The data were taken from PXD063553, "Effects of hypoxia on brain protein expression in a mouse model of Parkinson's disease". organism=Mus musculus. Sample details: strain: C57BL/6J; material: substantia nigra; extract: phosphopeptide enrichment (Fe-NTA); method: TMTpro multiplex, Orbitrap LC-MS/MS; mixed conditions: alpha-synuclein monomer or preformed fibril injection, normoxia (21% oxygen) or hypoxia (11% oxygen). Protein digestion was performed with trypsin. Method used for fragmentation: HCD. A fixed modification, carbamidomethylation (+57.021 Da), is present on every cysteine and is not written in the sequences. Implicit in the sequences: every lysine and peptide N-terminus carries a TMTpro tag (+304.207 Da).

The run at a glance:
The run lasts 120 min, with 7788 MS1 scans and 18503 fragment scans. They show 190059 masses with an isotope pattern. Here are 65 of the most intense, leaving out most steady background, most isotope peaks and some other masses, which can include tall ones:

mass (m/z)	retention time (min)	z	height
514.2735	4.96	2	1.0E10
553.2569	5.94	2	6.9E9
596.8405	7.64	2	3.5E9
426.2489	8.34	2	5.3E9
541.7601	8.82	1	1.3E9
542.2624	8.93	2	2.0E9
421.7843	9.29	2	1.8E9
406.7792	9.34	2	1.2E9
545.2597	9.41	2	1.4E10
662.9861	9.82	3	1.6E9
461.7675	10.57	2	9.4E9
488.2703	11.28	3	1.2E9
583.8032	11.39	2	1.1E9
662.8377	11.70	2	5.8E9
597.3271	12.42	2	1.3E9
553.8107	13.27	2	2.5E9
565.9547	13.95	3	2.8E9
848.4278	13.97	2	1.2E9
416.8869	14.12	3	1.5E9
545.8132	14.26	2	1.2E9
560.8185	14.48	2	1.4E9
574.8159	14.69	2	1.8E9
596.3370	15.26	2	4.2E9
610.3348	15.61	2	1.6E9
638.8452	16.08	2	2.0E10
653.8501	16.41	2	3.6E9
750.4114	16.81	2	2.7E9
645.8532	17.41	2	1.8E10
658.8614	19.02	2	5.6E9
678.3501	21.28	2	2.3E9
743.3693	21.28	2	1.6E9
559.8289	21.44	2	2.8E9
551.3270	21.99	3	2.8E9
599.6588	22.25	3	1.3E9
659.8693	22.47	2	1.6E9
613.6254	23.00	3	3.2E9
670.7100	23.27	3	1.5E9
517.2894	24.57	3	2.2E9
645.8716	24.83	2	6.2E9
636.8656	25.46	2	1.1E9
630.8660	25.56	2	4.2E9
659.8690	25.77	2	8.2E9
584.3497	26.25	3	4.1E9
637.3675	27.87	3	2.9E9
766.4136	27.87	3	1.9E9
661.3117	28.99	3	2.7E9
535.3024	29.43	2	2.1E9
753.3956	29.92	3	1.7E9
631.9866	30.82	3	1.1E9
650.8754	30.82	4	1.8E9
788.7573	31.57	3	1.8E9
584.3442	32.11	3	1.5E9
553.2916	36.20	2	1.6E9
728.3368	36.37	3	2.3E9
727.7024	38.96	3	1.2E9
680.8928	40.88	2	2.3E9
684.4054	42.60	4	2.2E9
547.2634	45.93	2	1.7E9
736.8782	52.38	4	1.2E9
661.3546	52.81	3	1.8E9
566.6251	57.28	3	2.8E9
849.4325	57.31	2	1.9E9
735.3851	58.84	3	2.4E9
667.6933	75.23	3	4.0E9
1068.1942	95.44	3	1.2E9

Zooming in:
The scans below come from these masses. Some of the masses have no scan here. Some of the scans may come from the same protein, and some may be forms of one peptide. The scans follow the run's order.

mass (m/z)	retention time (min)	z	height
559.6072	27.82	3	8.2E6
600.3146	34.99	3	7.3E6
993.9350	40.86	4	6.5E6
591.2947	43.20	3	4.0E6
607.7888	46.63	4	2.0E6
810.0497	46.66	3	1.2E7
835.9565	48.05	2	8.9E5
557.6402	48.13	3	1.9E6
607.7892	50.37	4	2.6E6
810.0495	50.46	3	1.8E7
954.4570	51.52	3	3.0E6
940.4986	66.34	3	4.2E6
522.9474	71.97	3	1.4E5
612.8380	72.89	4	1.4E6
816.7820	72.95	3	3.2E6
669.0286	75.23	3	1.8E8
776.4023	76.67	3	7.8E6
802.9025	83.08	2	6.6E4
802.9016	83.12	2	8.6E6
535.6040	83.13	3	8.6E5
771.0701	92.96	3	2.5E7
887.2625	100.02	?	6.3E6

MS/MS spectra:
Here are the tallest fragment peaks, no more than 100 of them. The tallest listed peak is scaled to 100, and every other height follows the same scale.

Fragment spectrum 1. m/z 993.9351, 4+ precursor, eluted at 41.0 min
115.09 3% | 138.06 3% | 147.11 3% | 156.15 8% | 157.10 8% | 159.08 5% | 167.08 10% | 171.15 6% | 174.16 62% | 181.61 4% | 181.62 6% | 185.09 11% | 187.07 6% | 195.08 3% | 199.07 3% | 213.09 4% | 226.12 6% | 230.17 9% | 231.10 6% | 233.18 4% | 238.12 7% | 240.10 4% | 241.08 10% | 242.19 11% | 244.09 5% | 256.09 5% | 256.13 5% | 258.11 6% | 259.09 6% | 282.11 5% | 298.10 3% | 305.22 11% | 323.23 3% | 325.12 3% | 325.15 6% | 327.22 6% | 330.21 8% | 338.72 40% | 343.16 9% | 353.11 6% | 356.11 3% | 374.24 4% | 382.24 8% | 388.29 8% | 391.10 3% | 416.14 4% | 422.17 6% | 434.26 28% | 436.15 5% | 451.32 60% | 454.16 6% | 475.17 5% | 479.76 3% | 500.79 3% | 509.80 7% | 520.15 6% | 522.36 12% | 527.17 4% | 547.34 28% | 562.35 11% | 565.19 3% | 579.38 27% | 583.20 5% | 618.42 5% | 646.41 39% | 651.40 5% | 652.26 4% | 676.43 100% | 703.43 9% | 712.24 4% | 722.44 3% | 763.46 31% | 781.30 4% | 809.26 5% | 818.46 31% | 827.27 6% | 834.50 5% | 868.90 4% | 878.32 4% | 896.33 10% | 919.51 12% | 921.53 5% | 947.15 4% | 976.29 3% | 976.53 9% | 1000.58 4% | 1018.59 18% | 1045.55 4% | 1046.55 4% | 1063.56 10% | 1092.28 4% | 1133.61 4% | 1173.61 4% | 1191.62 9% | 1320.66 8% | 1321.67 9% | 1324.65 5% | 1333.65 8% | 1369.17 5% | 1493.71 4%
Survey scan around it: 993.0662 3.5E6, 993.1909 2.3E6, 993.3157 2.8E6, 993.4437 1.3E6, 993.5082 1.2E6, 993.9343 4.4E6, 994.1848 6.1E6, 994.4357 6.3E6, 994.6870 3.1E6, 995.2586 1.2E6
Explained peaks: 157.10 -> internal-VG; 159.08 -> internal-TG; 167.08 -> internal-PS-H2O; 185.09 -> internal-PS; 187.07 -> internal-EG; 213.09 -> internal-DP; 226.12 -> internal-QP; 231.10 -> internal-ET; 238.12 -> internal-PSA-H2O; 240.10 -> internal-QE-H2O; 241.08 -> internal-EE-H2O; 244.09 -> internal-NE; 256.13 -> internal-PSA; 258.11 -> internal-QE; 259.09 -> internal-EE; 305.22 -> cleaved tag; 330.21 -> y3-NH3 2+; 338.72 -> y3 2+; 343.16 -> internal-PSAS; 382.24 -> y4 2+; 416.14 -> internal-EGDN; 434.26 -> b1; 451.32 -> y1; 475.17 -> internal-TEED; 500.79 -> y7-H2O 2+; 509.80 -> y7 2+; 547.34 -> b2; 562.35 -> y2-NH3; 579.38 -> y2; 618.42 -> a3; 646.41 -> b3; 676.43 -> y3; 703.43 -> b4; 763.46 -> y4; 818.46 -> b5; 834.50 -> y5; 919.51 -> b6; 921.53 -> y6; 976.53 -> b7; 1000.58 -> y7-H2O; 1018.59 -> y7; 1045.55 -> b8-H2O; 1046.55 -> b8-H2O iso1; 1063.56 -> b8; 1133.61 -> y8; 1173.61 -> b9-H2O; 1191.62 -> b9; 1320.66 -> b10; 1321.67 -> b10 iso1
Best match: ELVGDTGSQEGDNEQPS(ph)GS(ph)ETEEDPSASPQK, 55% or ELVGDTGSQEGDNEQPS(ph)GSET(ph)EEDPSASPQK, 20% or ELVGDTGSQEGDNEQPSGS(ph)ET(ph)EEDPSASPQK, 20%
These differ only in where the modification sits.

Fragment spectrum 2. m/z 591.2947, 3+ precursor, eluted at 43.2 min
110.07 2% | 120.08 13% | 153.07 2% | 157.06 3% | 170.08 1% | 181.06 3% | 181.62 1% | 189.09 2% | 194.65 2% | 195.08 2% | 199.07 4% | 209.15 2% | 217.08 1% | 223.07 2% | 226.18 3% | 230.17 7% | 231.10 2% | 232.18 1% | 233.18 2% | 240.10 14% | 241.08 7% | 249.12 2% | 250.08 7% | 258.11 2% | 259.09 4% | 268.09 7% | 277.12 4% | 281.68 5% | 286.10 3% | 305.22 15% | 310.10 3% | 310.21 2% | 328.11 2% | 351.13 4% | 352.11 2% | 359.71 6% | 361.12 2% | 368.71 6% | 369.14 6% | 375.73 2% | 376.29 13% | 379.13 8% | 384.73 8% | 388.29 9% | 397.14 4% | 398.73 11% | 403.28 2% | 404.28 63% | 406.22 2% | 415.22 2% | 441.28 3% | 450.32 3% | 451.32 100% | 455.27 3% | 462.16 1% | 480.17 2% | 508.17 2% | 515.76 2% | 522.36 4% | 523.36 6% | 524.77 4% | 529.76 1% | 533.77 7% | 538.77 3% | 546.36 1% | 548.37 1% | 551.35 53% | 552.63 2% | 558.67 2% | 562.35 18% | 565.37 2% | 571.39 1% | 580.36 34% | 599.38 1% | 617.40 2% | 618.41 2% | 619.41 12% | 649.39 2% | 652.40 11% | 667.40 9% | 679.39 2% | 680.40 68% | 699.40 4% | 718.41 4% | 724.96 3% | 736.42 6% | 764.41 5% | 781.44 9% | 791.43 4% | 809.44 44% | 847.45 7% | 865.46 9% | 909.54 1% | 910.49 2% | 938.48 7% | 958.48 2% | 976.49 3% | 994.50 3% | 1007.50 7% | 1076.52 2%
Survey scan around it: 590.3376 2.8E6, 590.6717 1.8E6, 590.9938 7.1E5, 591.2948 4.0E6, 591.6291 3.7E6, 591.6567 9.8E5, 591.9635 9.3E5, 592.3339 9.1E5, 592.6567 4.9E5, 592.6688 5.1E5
Explained peaks: 120.08 -> imm F; 189.09 -> internal-SE-CO; 199.07 -> internal-SE-H2O; 217.08 -> internal-SE; 231.10 -> internal-EE-CO; 241.08 -> internal-EE-H2O; 249.12 -> internal-FE-CO; 259.09 -> internal-EE; 277.12 -> internal-FE; 281.68 -> y2-H2O 2+; 305.22 -> cleaved tag; 368.71 -> y4-H3PO4 2+; 376.29 -> a1; 404.28 -> b1; 451.32 -> y1; 523.36 -> a2; 551.35 -> b2; 562.35 -> y2-H2O; 580.36 -> y2; 649.39 -> y3-H2O; 652.40 -> a3; 667.40 -> y3; 680.40 -> b3; 736.42 -> y4-H3PO4; 781.44 -> a4; 791.43 -> b4-H2O; 809.44 -> b4; 865.46 -> y5-H3PO4; 910.49 -> a5; 938.48 -> b5; 994.50 -> y6-H3PO4; 1007.50 -> b6-H3PO4
Best match: VFEEES(ph)SEK, 95%

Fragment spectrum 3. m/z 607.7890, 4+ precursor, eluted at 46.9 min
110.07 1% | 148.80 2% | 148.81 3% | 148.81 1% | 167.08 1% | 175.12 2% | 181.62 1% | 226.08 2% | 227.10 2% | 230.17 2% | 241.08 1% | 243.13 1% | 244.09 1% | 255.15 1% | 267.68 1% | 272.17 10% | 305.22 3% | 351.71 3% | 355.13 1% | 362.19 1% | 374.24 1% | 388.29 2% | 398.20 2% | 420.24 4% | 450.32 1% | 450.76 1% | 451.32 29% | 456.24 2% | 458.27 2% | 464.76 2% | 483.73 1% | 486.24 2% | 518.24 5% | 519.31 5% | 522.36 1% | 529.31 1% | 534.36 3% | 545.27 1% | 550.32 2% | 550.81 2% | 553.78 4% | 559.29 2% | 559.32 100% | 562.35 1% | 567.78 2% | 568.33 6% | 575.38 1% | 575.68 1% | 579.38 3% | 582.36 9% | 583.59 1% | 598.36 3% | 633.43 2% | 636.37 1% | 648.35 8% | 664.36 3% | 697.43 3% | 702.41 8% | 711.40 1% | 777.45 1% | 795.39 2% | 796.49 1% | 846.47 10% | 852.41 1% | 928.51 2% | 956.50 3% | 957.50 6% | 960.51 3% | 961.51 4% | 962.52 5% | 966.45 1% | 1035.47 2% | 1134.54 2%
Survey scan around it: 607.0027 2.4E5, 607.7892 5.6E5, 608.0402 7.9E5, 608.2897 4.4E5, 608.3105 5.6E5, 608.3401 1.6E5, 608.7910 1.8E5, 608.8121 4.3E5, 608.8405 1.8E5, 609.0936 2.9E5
Explained peaks: 305.22 -> cleaved tag; 420.24 -> b1; 451.32 -> y1; 519.31 -> b2; 582.36 -> y2; 648.35 -> b3; 711.40 -> y3; 795.39 -> b4; 852.41 -> b5; 966.45 -> b6; 1035.47 -> b7-H3PO4; 1134.54 -> b8-H3PO4
Best match: DVEM(ox)GNS(ph)VIEENEMK, 99%

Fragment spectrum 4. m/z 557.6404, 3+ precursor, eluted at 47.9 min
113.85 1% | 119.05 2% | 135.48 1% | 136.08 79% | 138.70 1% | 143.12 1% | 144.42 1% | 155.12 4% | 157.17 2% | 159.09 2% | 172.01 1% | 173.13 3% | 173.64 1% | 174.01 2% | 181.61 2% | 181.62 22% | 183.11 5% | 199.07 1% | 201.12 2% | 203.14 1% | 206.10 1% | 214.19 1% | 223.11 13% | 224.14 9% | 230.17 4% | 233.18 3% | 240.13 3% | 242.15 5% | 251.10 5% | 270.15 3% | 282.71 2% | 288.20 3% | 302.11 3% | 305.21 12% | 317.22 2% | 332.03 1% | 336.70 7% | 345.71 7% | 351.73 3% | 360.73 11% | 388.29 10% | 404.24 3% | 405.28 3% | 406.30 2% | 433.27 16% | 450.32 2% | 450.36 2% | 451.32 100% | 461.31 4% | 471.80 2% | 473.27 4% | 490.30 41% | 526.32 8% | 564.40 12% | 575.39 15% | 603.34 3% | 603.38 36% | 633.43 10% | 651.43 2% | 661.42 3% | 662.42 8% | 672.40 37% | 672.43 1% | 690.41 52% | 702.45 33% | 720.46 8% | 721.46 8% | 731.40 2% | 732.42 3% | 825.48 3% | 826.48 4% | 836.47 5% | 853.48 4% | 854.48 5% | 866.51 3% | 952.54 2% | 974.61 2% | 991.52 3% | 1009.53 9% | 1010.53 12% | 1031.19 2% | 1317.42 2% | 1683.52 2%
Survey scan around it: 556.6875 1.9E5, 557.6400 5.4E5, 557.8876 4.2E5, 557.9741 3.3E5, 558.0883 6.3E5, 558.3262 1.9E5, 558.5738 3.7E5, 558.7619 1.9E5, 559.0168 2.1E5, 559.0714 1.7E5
Explained peaks: 136.08 -> imm Y; 173.13 -> internal-LS-CO; 183.11 -> internal-LS-H2O; 201.12 -> internal-LS; 223.11 -> internal-SY-CO; 251.10 -> internal-SY; 282.71 -> y2 2+; 305.21 -> cleaved tag; 317.22 -> y3-H3PO4 2+; 360.73 -> y4-H3PO4 2+; 405.28 -> a1; 433.27 -> b1; 451.32 -> y1; 473.27 -> b2-NH3; 490.30 -> b2; 564.40 -> y2; 575.39 -> a3; 603.38 -> b3; 633.43 -> y3-H3PO4; 662.42 -> a4; 672.40 -> b4-H2O; 690.41 -> b4; 720.46 -> y4-H3PO4; 731.40 -> y3; 825.48 -> a5; 853.48 -> b5; 1009.53 -> b7-H3PO4
Best match: QGLSYSS(ph)LK, 90% or QGLSYS(ph)SLK, 10%
These differ only in where the modification sits.

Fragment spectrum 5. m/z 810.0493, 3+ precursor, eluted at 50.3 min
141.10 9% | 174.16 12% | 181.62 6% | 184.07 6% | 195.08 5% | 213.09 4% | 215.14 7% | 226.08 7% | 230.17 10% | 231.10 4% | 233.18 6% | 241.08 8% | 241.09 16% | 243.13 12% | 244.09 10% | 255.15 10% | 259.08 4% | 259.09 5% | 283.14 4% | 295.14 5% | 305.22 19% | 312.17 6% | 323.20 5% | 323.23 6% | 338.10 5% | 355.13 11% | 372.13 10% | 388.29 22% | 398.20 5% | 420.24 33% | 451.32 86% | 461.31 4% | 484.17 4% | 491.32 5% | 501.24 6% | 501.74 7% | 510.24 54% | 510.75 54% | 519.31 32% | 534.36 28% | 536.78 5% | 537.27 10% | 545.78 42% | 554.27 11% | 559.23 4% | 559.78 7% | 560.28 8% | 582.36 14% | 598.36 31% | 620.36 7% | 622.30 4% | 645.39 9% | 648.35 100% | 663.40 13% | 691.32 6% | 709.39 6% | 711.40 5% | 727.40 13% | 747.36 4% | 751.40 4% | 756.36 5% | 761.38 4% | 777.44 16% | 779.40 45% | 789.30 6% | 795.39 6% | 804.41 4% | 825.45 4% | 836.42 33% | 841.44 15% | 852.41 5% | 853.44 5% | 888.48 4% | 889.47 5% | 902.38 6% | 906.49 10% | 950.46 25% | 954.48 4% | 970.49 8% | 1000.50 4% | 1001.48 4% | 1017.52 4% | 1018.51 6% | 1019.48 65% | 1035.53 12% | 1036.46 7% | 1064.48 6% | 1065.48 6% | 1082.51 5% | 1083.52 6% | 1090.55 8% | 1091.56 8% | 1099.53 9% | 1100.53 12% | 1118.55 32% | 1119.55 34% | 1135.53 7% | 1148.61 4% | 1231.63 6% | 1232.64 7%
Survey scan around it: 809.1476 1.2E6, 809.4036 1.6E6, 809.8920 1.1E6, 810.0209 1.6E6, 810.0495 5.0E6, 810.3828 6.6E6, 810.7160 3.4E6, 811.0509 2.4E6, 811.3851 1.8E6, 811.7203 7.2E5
Same neutral mass as scan 3, at another charge, but 3 min later. A modification may sit on another residue here, which would move the fragments between the two sites. Recurring here: that scan's b1, b2, b3 and y1.
Explained peaks: 215.14 -> internal-IE-CO; 226.08 -> internal-EN-H2O; 231.10 -> internal-EE-CO; 241.08 -> internal-EE-H2O; 243.13 -> internal-IE; 244.09 -> internal-EN; 259.09 -> internal-EE; 305.22 -> cleaved tag; 420.24 -> b1; 451.32 -> y1; 491.32 -> a2; 519.31 -> b2; 534.36 -> y2-CH4SO; 598.36 -> y2; 620.36 -> a3; 648.35 -> b3; 663.40 -> y3-CH4SO; 709.39 -> y3-H2O; 727.40 -> y3; 751.40 -> a4; 761.38 -> b4-H2O; 777.44 -> y4-CH4SO; 779.40 -> b4; 836.42 -> b5; 841.44 -> y4; 906.49 -> y5-CH4SO; 950.46 -> b6; 970.49 -> y5; 1019.48 -> b7-H3PO4; 1035.53 -> y6-CH4SO; 1082.51 -> y6-NH3; 1083.52 -> y6-NH3 iso1; 1099.53 -> y6; 1100.53 -> y6 iso1; 1118.55 -> b8-H3PO4; 1119.55 -> b8-H3PO4 iso1; 1148.61 -> y7-CH4SO; 1231.63 -> b9-H3PO4; 1232.64 -> b9-H3PO4 iso1
Best match: DVEMGNS(ph)VIEENEM(ox)K, 99%

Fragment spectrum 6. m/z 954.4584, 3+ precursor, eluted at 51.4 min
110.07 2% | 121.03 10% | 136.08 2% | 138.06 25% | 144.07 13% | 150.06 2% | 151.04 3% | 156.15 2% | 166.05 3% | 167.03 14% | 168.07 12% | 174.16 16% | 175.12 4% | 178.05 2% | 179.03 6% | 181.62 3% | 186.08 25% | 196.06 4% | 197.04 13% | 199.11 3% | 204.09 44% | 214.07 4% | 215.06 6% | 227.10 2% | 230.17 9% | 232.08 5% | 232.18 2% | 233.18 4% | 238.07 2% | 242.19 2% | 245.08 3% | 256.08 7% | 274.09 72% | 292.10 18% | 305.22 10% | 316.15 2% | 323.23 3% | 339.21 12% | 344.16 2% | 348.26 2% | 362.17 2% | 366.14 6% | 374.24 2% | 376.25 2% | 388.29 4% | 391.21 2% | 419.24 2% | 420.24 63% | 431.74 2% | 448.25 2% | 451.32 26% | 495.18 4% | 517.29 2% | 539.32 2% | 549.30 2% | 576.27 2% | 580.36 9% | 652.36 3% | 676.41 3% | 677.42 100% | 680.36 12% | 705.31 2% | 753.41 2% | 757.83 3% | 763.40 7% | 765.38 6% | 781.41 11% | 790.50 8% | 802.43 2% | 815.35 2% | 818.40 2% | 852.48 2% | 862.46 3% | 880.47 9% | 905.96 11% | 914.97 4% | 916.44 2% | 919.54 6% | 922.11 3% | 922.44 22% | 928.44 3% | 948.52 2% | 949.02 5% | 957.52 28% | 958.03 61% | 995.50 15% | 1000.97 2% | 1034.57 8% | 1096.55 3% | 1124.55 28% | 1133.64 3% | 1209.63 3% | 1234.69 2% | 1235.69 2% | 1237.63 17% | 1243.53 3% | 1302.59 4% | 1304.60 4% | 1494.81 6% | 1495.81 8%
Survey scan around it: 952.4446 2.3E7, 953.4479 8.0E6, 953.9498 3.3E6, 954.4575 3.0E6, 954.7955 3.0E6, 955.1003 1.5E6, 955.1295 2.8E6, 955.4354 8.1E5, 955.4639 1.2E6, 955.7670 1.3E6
Explained peaks: 136.08 -> imm Y; 138.06 -> HexNAc fragment oxonium; 144.07 -> HexNAc fragment oxonium; 168.07 -> HexNAc-2H2O oxonium; 186.08 -> HexNAc-H2O oxonium; 199.11 -> internal-PE-CO; 204.09 -> HexNAc oxonium; 227.10 -> internal-PE; 245.08 -> internal-DE; 274.09 -> NeuAc-H2O oxonium; 292.10 -> NeuAc oxonium; 305.22 -> cleaved tag; 316.15 -> internal-TVD; 339.21 -> y3 2+; 344.16 -> internal-PYT-H2O; 362.17 -> internal-PYT; 366.14 -> HexHexNAc oxonium; 420.24 -> b1; 451.32 -> y1; 517.29 -> b2; 576.27 -> internal-PYTVD; 580.36 -> y2; 652.36 -> a3; 677.42 -> y3; 680.36 -> b3; 705.31 -> internal-PYTVDE; 753.41 -> a4; 763.40 -> b4-H2O; 781.41 -> b4; 790.50 -> y4; 852.48 -> a5; 862.46 -> b5-H2O; 880.47 -> b5; 919.54 -> y5; 957.52 -> Y0 2+; 958.03 -> Y0 2+ iso1; 995.50 -> b6; 1034.57 -> y6; 1096.55 -> a7; 1124.55 -> b7; 1133.64 -> y7; 1209.63 -> a8; 1234.69 -> y8; 1235.69 -> y8 iso1; 1237.63 -> b8; 1494.81 -> y10; 1495.81 -> y10 iso1
Best match: DPYT(O-HexNAc1Hex1NeuAc2)VDEIPEK, 90%

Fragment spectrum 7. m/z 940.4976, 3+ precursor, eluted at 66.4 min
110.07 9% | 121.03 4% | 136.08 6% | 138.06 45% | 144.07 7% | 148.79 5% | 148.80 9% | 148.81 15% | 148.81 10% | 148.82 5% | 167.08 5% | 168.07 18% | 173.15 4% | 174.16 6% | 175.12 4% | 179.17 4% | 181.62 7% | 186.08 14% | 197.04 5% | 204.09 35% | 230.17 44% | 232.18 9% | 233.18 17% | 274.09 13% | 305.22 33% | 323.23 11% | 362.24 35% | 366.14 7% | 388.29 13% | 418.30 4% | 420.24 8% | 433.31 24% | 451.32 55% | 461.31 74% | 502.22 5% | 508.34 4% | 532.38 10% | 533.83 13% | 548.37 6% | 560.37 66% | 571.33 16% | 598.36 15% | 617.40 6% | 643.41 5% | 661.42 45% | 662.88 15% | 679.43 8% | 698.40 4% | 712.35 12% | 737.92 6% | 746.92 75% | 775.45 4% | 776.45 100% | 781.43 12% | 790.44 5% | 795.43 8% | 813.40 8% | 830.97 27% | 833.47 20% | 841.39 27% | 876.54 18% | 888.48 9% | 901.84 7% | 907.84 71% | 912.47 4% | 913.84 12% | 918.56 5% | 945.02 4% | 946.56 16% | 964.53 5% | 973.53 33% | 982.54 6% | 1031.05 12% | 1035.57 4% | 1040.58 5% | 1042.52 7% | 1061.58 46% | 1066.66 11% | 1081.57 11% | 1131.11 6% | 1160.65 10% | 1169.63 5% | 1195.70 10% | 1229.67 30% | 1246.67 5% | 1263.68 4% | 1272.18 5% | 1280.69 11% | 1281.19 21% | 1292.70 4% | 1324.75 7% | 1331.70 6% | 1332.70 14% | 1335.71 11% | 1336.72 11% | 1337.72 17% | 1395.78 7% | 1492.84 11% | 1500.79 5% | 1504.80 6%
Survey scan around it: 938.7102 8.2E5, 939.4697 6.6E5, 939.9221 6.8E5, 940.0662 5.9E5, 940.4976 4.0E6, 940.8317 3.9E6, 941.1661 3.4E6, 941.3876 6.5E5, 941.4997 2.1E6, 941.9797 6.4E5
Explained peaks: no assignments
Best match: unknown

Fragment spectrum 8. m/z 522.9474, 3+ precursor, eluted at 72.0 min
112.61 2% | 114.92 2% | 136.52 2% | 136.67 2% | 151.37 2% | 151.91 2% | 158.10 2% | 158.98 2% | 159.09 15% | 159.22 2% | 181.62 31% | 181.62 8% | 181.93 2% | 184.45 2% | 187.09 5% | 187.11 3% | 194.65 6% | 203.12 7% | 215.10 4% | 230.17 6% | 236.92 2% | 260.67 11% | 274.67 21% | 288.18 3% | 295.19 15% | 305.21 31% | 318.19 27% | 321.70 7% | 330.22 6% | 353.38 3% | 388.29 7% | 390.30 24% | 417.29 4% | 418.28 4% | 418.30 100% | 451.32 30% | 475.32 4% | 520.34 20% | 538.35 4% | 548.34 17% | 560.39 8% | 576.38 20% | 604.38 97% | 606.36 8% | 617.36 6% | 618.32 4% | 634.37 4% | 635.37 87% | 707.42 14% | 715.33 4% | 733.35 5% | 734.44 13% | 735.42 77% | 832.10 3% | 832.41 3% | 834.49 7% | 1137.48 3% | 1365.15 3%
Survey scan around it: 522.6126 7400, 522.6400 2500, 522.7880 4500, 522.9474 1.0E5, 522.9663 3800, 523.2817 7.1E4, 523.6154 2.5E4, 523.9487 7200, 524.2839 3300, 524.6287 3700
Explained peaks: 159.09 -> imm W; 187.11 -> internal-VD-CO; 215.10 -> internal-VD; 260.67 -> y2-H3PO4 2+; 305.21 -> cleaved tag; 318.19 -> y3-H3PO4 2+; 390.30 -> a1; 418.30 -> b1; 451.32 -> y1; 520.34 -> y2-H3PO4; 576.38 -> a2; 604.38 -> b2; 618.32 -> y2; 635.37 -> y3-H3PO4; 707.42 -> a3; 715.33 -> y3-H2O; 733.35 -> y3; 734.44 -> y4-H3PO4; 735.42 -> b3; 832.41 -> y4; 834.49 -> b4
Best match: IWMVDS(ph)K, 99%

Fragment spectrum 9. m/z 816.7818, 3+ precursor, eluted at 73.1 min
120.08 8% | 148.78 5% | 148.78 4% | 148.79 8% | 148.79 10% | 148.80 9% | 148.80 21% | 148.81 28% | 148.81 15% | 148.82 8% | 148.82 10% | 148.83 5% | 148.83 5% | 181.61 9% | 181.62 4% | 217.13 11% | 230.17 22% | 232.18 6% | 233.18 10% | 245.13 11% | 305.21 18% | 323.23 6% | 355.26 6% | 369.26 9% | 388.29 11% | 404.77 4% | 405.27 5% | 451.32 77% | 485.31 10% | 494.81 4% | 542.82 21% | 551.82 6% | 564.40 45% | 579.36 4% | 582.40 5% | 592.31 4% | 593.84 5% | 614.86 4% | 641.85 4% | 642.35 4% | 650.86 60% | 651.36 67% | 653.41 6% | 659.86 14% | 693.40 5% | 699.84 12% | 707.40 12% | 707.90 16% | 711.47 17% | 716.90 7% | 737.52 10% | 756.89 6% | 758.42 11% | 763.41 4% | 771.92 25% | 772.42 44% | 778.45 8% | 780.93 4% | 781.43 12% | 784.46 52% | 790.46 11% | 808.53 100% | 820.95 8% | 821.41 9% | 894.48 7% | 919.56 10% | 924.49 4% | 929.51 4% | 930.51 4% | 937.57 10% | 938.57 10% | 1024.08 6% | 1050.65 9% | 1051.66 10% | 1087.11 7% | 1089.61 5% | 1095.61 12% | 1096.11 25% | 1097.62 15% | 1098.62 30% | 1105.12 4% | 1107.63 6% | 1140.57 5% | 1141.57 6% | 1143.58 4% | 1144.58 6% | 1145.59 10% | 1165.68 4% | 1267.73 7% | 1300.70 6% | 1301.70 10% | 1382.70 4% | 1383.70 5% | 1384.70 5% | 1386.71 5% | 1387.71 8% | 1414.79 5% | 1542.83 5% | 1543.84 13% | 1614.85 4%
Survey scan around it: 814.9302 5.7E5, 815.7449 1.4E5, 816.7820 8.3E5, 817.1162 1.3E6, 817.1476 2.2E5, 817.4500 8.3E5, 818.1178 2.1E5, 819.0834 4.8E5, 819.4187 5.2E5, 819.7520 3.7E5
Explained peaks: 120.08 -> imm F; 305.21 -> cleaved tag; 369.26 -> b1 2+; 404.77 -> y4 2+; 451.32 -> y1; 485.31 -> b3-H3PO4 2+; 542.82 -> b4-H3PO4 2+; 564.40 -> y2; 650.86 -> b6-H3PO4 2+; 651.36 -> b6-H3PO4 2+ iso1; 699.84 -> b6 2+; 707.40 -> b7-H3PO4 2+; 707.90 -> b7-H3PO4 2+ iso1; 711.47 -> y3; 737.52 -> b1; 771.92 -> b8-H3PO4 2+; 772.42 -> b8-H3PO4 2+ iso1; 808.53 -> y4; 919.56 -> y5-H2O; 937.57 -> y5; 938.57 -> y5 iso1; 1050.65 -> y6; 1051.66 -> y6 iso1; 1165.68 -> y7; 1300.70 -> b6-H3PO4; 1542.83 -> b8-H3PO4
Best match: KYS(ph)DTDIEPFLK, 98%

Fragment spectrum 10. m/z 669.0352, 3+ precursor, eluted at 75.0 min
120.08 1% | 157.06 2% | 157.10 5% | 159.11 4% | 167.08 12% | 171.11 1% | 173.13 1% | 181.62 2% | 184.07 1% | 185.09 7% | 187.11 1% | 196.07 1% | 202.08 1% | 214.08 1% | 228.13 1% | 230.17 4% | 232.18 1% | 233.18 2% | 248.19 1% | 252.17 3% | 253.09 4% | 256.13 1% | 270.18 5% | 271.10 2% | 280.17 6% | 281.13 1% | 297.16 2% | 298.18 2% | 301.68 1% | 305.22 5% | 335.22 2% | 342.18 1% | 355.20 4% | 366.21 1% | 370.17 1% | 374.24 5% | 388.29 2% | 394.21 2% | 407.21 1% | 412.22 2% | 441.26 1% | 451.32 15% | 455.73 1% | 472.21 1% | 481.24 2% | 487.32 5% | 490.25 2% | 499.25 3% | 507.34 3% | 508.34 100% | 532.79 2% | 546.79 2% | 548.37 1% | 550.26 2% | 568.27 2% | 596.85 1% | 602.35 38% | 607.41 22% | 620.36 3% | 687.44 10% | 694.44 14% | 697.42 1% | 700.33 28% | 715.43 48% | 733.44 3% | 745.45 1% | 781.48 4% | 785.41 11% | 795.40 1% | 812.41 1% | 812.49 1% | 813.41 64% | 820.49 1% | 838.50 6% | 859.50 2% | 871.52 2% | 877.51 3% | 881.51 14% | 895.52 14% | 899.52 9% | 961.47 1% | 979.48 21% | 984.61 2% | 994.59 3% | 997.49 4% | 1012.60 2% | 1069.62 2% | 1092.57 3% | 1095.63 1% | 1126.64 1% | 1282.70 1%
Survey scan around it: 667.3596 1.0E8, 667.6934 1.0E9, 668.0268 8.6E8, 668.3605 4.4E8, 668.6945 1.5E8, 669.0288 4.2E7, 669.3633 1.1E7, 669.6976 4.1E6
Explained peaks: 157.10 -> internal-VG; 159.11 -> internal-SV-CO; 167.08 -> internal-PS-H2O; 171.11 -> internal-IG; 184.07 -> internal-GGS-H2O; 185.09 -> internal-PS; 187.11 -> internal-SV; 202.08 -> internal-GGS; 228.13 -> internal-IGG; 280.17 -> internal-LPS-H2O; 298.18 -> internal-LPS; 305.22 -> cleaved tag; 355.20 -> internal-PSIG; 412.22 -> internal-PSIGG; 451.32 -> y1; 472.21 -> b1; 487.32 -> b2-H3PO4; 499.25 -> internal-PSIGGS; 508.34 -> y2; 596.85 -> y10 2+; 602.35 -> b3-H3PO4; 607.41 -> y3; 694.44 -> y4; 700.33 -> b3; 715.43 -> b4-H3PO4; 781.48 -> y5; 785.41 -> a4; 795.40 -> b4-H2O; 812.49 -> b5-H3PO4; 813.41 -> b4; 820.49 -> y6-H2O; 838.50 -> y6; 877.51 -> y7-H2O; 895.52 -> y7; 899.52 -> b6-H3PO4; 979.48 -> b6-H2O; 997.49 -> b6; 1012.60 -> b7-H3PO4; 1069.62 -> b8-H3PO4; 1092.57 -> b7-H2O; 1095.63 -> y9; 1126.64 -> b9-H3PO4
Best match: S(ph)LDLPSIGGSSVGK, 99%

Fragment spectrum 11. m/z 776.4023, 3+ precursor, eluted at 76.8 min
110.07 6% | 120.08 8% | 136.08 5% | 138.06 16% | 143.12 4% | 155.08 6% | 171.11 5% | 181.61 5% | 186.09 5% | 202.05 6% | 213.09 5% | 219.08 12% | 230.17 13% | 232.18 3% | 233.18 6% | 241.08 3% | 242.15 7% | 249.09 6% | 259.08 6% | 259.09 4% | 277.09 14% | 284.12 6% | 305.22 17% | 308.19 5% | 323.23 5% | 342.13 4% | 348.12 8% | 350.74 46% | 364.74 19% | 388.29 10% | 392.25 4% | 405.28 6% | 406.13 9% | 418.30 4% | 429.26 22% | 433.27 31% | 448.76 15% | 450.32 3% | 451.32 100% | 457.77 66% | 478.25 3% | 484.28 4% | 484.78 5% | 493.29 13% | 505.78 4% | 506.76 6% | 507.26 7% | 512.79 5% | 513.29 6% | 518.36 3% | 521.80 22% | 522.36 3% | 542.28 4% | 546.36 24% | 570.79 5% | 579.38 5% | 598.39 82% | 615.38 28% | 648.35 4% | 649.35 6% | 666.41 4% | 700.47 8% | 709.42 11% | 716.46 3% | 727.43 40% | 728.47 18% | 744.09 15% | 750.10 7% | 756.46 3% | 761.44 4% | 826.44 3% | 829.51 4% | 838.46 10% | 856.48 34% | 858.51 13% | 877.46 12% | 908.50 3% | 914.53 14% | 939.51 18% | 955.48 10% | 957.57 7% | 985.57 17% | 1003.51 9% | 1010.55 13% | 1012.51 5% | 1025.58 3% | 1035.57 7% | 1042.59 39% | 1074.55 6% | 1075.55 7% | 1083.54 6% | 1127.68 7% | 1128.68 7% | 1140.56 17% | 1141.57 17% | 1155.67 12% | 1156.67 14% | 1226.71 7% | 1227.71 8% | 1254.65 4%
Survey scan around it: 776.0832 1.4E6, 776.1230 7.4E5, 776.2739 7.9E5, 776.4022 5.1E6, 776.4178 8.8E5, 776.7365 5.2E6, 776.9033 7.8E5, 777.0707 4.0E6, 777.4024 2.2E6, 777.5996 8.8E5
Explained peaks: 120.08 -> imm F; 143.12 -> internal-GL-CO; 171.11 -> internal-GL; 186.09 -> internal-GAG; 219.08 -> internal-AM(ox); 241.08 -> internal-EE-H2O; 242.15 -> internal-AGL; 249.09 -> internal-M(ox)E-CO; 259.08 -> internal-M(ox)E-H2O; 259.09 -> internal-EE; 277.09 -> internal-M(ox)E; 305.22 -> cleaved tag; 348.12 -> internal-AM(ox)E; 405.28 -> a1; 406.13 -> internal-M(ox)EE; 433.27 -> b1; 451.32 -> y1; 518.36 -> a2; 546.36 -> b2; 598.39 -> y2; 615.38 -> b3-H3PO4; 649.35 -> y9-H2O 2+; 709.42 -> y3-H2O; 727.43 -> y3; 728.47 -> b4-H3PO4; 826.44 -> b4; 838.46 -> y4-H2O; 856.48 -> y4; 914.53 -> b6-H3PO4; 939.51 -> y5-CH4SO; 955.48 -> b5; 985.57 -> b7-H3PO4; 1003.51 -> y5; 1010.55 -> y6-CH4SO; 1012.51 -> b6; 1042.59 -> b8-H3PO4; 1074.55 -> y6; 1075.55 -> y6 iso1; 1083.54 -> b7; 1140.56 -> b8; 1141.57 -> b8 iso1; 1155.67 -> b9-H3PO4; 1156.67 -> b9-H3PO4 iso1; 1226.71 -> b10-H3PO4; 1227.71 -> b10-H3PO4 iso1
Best match: QLS(ph)LEGAGLAM(ox)EEFK, 99%

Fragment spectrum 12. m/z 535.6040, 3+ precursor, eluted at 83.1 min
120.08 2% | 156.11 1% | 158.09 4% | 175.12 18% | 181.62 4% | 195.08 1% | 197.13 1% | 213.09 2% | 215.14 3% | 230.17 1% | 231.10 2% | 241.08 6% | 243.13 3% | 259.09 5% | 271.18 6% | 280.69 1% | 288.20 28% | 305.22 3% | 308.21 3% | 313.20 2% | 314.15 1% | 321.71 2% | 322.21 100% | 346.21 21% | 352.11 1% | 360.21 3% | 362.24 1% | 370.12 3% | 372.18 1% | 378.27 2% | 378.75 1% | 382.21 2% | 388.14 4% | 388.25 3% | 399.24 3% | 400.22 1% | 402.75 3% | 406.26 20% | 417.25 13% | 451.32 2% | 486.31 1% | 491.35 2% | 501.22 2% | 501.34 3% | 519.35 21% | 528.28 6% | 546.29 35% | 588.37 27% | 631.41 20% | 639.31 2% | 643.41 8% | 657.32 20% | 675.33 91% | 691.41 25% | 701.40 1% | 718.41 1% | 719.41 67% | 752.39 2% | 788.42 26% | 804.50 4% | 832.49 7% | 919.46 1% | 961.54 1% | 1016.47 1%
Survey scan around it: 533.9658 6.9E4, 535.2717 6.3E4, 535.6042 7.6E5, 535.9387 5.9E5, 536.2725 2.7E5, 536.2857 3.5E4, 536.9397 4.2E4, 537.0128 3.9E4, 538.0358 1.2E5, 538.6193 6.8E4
Explained peaks: 158.09 -> y1-NH3; 175.12 -> y1; 215.14 -> internal-IE-CO; 231.10 -> internal-EE-CO; 241.08 -> internal-EE-H2O; 243.13 -> internal-IE; 259.09 -> internal-EE; 271.18 -> y2-NH3; 288.20 -> y2; 305.22 -> cleaved tag; 370.12 -> internal-EEE-H2O; 372.18 -> internal-IEE; 378.27 -> a1; 388.14 -> internal-EEE; 399.24 -> y3-H2O; 400.22 -> y3-NH3; 406.26 -> b1; 417.25 -> y3; 491.35 -> a2; 501.22 -> internal-IEEE; 501.34 -> b2-H2O; 519.35 -> b2; 528.28 -> y4-H2O; 546.29 -> y4; 588.37 -> b3-H3PO4; 657.32 -> y5-H2O; 675.33 -> y5; 719.41 -> b4-H3PO4; 788.42 -> y6; 832.49 -> b5-H3PO4; 919.46 -> y7; 961.54 -> b6-H3PO4
Best match: TLS(ph)MIEEEIR, 99%

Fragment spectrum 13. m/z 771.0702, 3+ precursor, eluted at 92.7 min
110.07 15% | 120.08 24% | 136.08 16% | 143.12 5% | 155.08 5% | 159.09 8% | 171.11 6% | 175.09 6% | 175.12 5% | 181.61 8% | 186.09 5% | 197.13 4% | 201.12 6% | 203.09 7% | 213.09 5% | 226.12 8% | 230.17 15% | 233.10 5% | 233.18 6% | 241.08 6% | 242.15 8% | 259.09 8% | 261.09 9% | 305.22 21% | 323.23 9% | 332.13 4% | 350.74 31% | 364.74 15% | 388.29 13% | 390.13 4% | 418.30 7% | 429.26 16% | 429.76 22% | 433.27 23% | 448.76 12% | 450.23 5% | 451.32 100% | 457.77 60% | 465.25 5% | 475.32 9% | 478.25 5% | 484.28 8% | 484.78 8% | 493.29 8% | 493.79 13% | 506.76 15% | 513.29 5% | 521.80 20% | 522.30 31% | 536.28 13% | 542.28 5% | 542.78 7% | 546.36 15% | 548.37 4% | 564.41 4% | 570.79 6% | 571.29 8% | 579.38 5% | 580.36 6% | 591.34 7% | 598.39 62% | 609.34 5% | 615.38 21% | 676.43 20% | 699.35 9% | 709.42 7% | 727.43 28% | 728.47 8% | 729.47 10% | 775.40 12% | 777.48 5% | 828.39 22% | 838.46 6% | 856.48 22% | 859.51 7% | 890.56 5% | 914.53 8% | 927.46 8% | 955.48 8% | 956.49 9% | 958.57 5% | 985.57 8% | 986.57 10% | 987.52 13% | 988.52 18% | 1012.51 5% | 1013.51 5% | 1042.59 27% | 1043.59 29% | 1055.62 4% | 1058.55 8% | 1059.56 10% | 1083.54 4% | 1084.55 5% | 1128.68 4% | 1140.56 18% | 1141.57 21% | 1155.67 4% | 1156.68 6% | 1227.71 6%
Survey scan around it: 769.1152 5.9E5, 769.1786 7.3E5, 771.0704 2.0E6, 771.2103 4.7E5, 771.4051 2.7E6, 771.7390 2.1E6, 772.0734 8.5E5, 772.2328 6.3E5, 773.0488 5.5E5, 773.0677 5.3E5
Compared with scan 11, this peptide measures about 16.00 Da lighter. Shared peaks include scan 11's b5, b6, b7, b8, y1, y2, y3 and y4. Shifted by that mass: scan 11's y5 to 987.52, y6 to 1058.55.
Explained peaks: 120.08 -> imm F; 186.09 -> internal-GAG; 242.15 -> internal-AGL; 305.22 -> cleaved tag; 332.13 -> internal-AME; 390.13 -> internal-MEE; 433.27 -> b1; 451.32 -> y1; 546.36 -> b2; 598.39 -> y2; 615.38 -> b3-H3PO4; 709.42 -> y3-H2O; 727.43 -> y3; 728.47 -> b4-H3PO4; 838.46 -> y4-H2O; 856.48 -> y4; 914.53 -> b6-H3PO4; 955.48 -> b5; 956.49 -> b5 iso1; 985.57 -> b7-H3PO4; 987.52 -> y5; 1012.51 -> b6; 1013.51 -> b6 iso1; 1042.59 -> b8-H3PO4; 1043.59 -> b8-H3PO4 iso1; 1058.55 -> y6; 1083.54 -> b7; 1084.55 -> b7 iso1; 1140.56 -> b8; 1141.57 -> b8 iso1; 1155.67 -> b9-H3PO4; 1156.68 -> b9-H3PO4 iso1
Best match: QLS(ph)LEGAGLAMEEFK, 99%

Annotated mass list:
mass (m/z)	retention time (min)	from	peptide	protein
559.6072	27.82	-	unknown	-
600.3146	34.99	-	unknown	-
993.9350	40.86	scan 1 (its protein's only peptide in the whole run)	ELVGDTGSQEGDNEQPS(ph)GS(ph)ETEEDPSASPQK (site uncertain)	Smim13 (rests on one peptide)
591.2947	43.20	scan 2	VFEEES(ph)SEK	Vcan
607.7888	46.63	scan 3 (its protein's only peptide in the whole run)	DVEM(ox)GNS(ph)VIEENEMK	Slc1a3 (rests on one peptide)
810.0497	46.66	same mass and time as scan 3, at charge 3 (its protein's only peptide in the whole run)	DVEM(ox)GNS(ph)VIEENEMK	Slc1a3 (rests on one peptide)
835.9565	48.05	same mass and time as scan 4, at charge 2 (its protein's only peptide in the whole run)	QGLSYSS(ph)LK (site uncertain)	Il1rap (rests on one peptide)
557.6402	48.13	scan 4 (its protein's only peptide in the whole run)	QGLSYSS(ph)LK (site uncertain)	Il1rap (rests on one peptide)
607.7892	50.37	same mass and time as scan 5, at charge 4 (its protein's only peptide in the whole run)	DVEMGNS(ph)VIEENEM(ox)K	Slc1a3 (rests on one peptide)
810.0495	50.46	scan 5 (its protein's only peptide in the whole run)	DVEMGNS(ph)VIEENEM(ox)K	Slc1a3 (rests on one peptide)
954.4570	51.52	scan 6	DPYT(O-HexNAc1Hex1NeuAc2)VDEIPEK	Vcan
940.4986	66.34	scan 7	unknown	-
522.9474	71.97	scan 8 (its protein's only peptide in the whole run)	IWMVDS(ph)K	Me3 (rests on one peptide)
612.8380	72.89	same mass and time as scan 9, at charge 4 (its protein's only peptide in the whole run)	KYS(ph)DTDIEPFLK	Ckap5 (rests on one peptide)
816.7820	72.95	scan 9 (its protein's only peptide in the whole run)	KYS(ph)DTDIEPFLK	Ckap5 (rests on one peptide)
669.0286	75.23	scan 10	S(ph)LDLPSIGGSSVGK	Synrg
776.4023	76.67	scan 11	QLS(ph)LEGAGLAM(ox)EEFK	Synrg
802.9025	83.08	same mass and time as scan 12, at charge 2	TLS(ph)MIEEEIR	Pakap
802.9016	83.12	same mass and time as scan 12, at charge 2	TLS(ph)MIEEEIR	Pakap
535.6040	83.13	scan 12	TLS(ph)MIEEEIR	Pakap
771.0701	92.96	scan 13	QLS(ph)LEGAGLAMEEFK	Synrg
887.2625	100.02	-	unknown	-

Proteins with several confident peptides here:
- Scans 2 and 6: 2 peptides of Versican core protein (Vcan, Q62059). These scans cover residues 698-708 and 1212-1220 of its 3357 residues.
- Scans 10, 11 and 13: 2 peptides of Synergin gamma (Synrg, Q5SV85). These scans cover residues 742-756 and 804-817 of its 1306 residues.